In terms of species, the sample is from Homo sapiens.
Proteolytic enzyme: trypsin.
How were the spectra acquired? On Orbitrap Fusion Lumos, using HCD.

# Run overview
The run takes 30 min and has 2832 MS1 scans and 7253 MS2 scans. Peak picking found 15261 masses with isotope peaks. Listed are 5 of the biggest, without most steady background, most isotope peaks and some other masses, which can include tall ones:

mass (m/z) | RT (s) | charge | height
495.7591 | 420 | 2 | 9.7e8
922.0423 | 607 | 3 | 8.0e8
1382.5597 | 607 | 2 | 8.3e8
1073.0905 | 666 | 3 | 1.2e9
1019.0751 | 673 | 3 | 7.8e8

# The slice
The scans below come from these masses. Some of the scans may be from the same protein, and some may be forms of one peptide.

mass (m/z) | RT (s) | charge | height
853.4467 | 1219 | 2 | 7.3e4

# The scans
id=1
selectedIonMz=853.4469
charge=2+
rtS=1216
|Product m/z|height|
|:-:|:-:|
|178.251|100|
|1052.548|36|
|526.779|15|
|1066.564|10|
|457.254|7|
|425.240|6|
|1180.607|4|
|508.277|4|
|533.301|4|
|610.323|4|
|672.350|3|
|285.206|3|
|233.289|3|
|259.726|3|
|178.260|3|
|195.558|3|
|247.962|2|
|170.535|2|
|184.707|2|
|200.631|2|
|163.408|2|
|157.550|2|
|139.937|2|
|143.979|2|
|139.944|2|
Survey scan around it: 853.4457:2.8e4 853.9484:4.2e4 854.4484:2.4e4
Suggested sequence: no reliable match

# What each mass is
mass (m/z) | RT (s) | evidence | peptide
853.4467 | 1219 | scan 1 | no label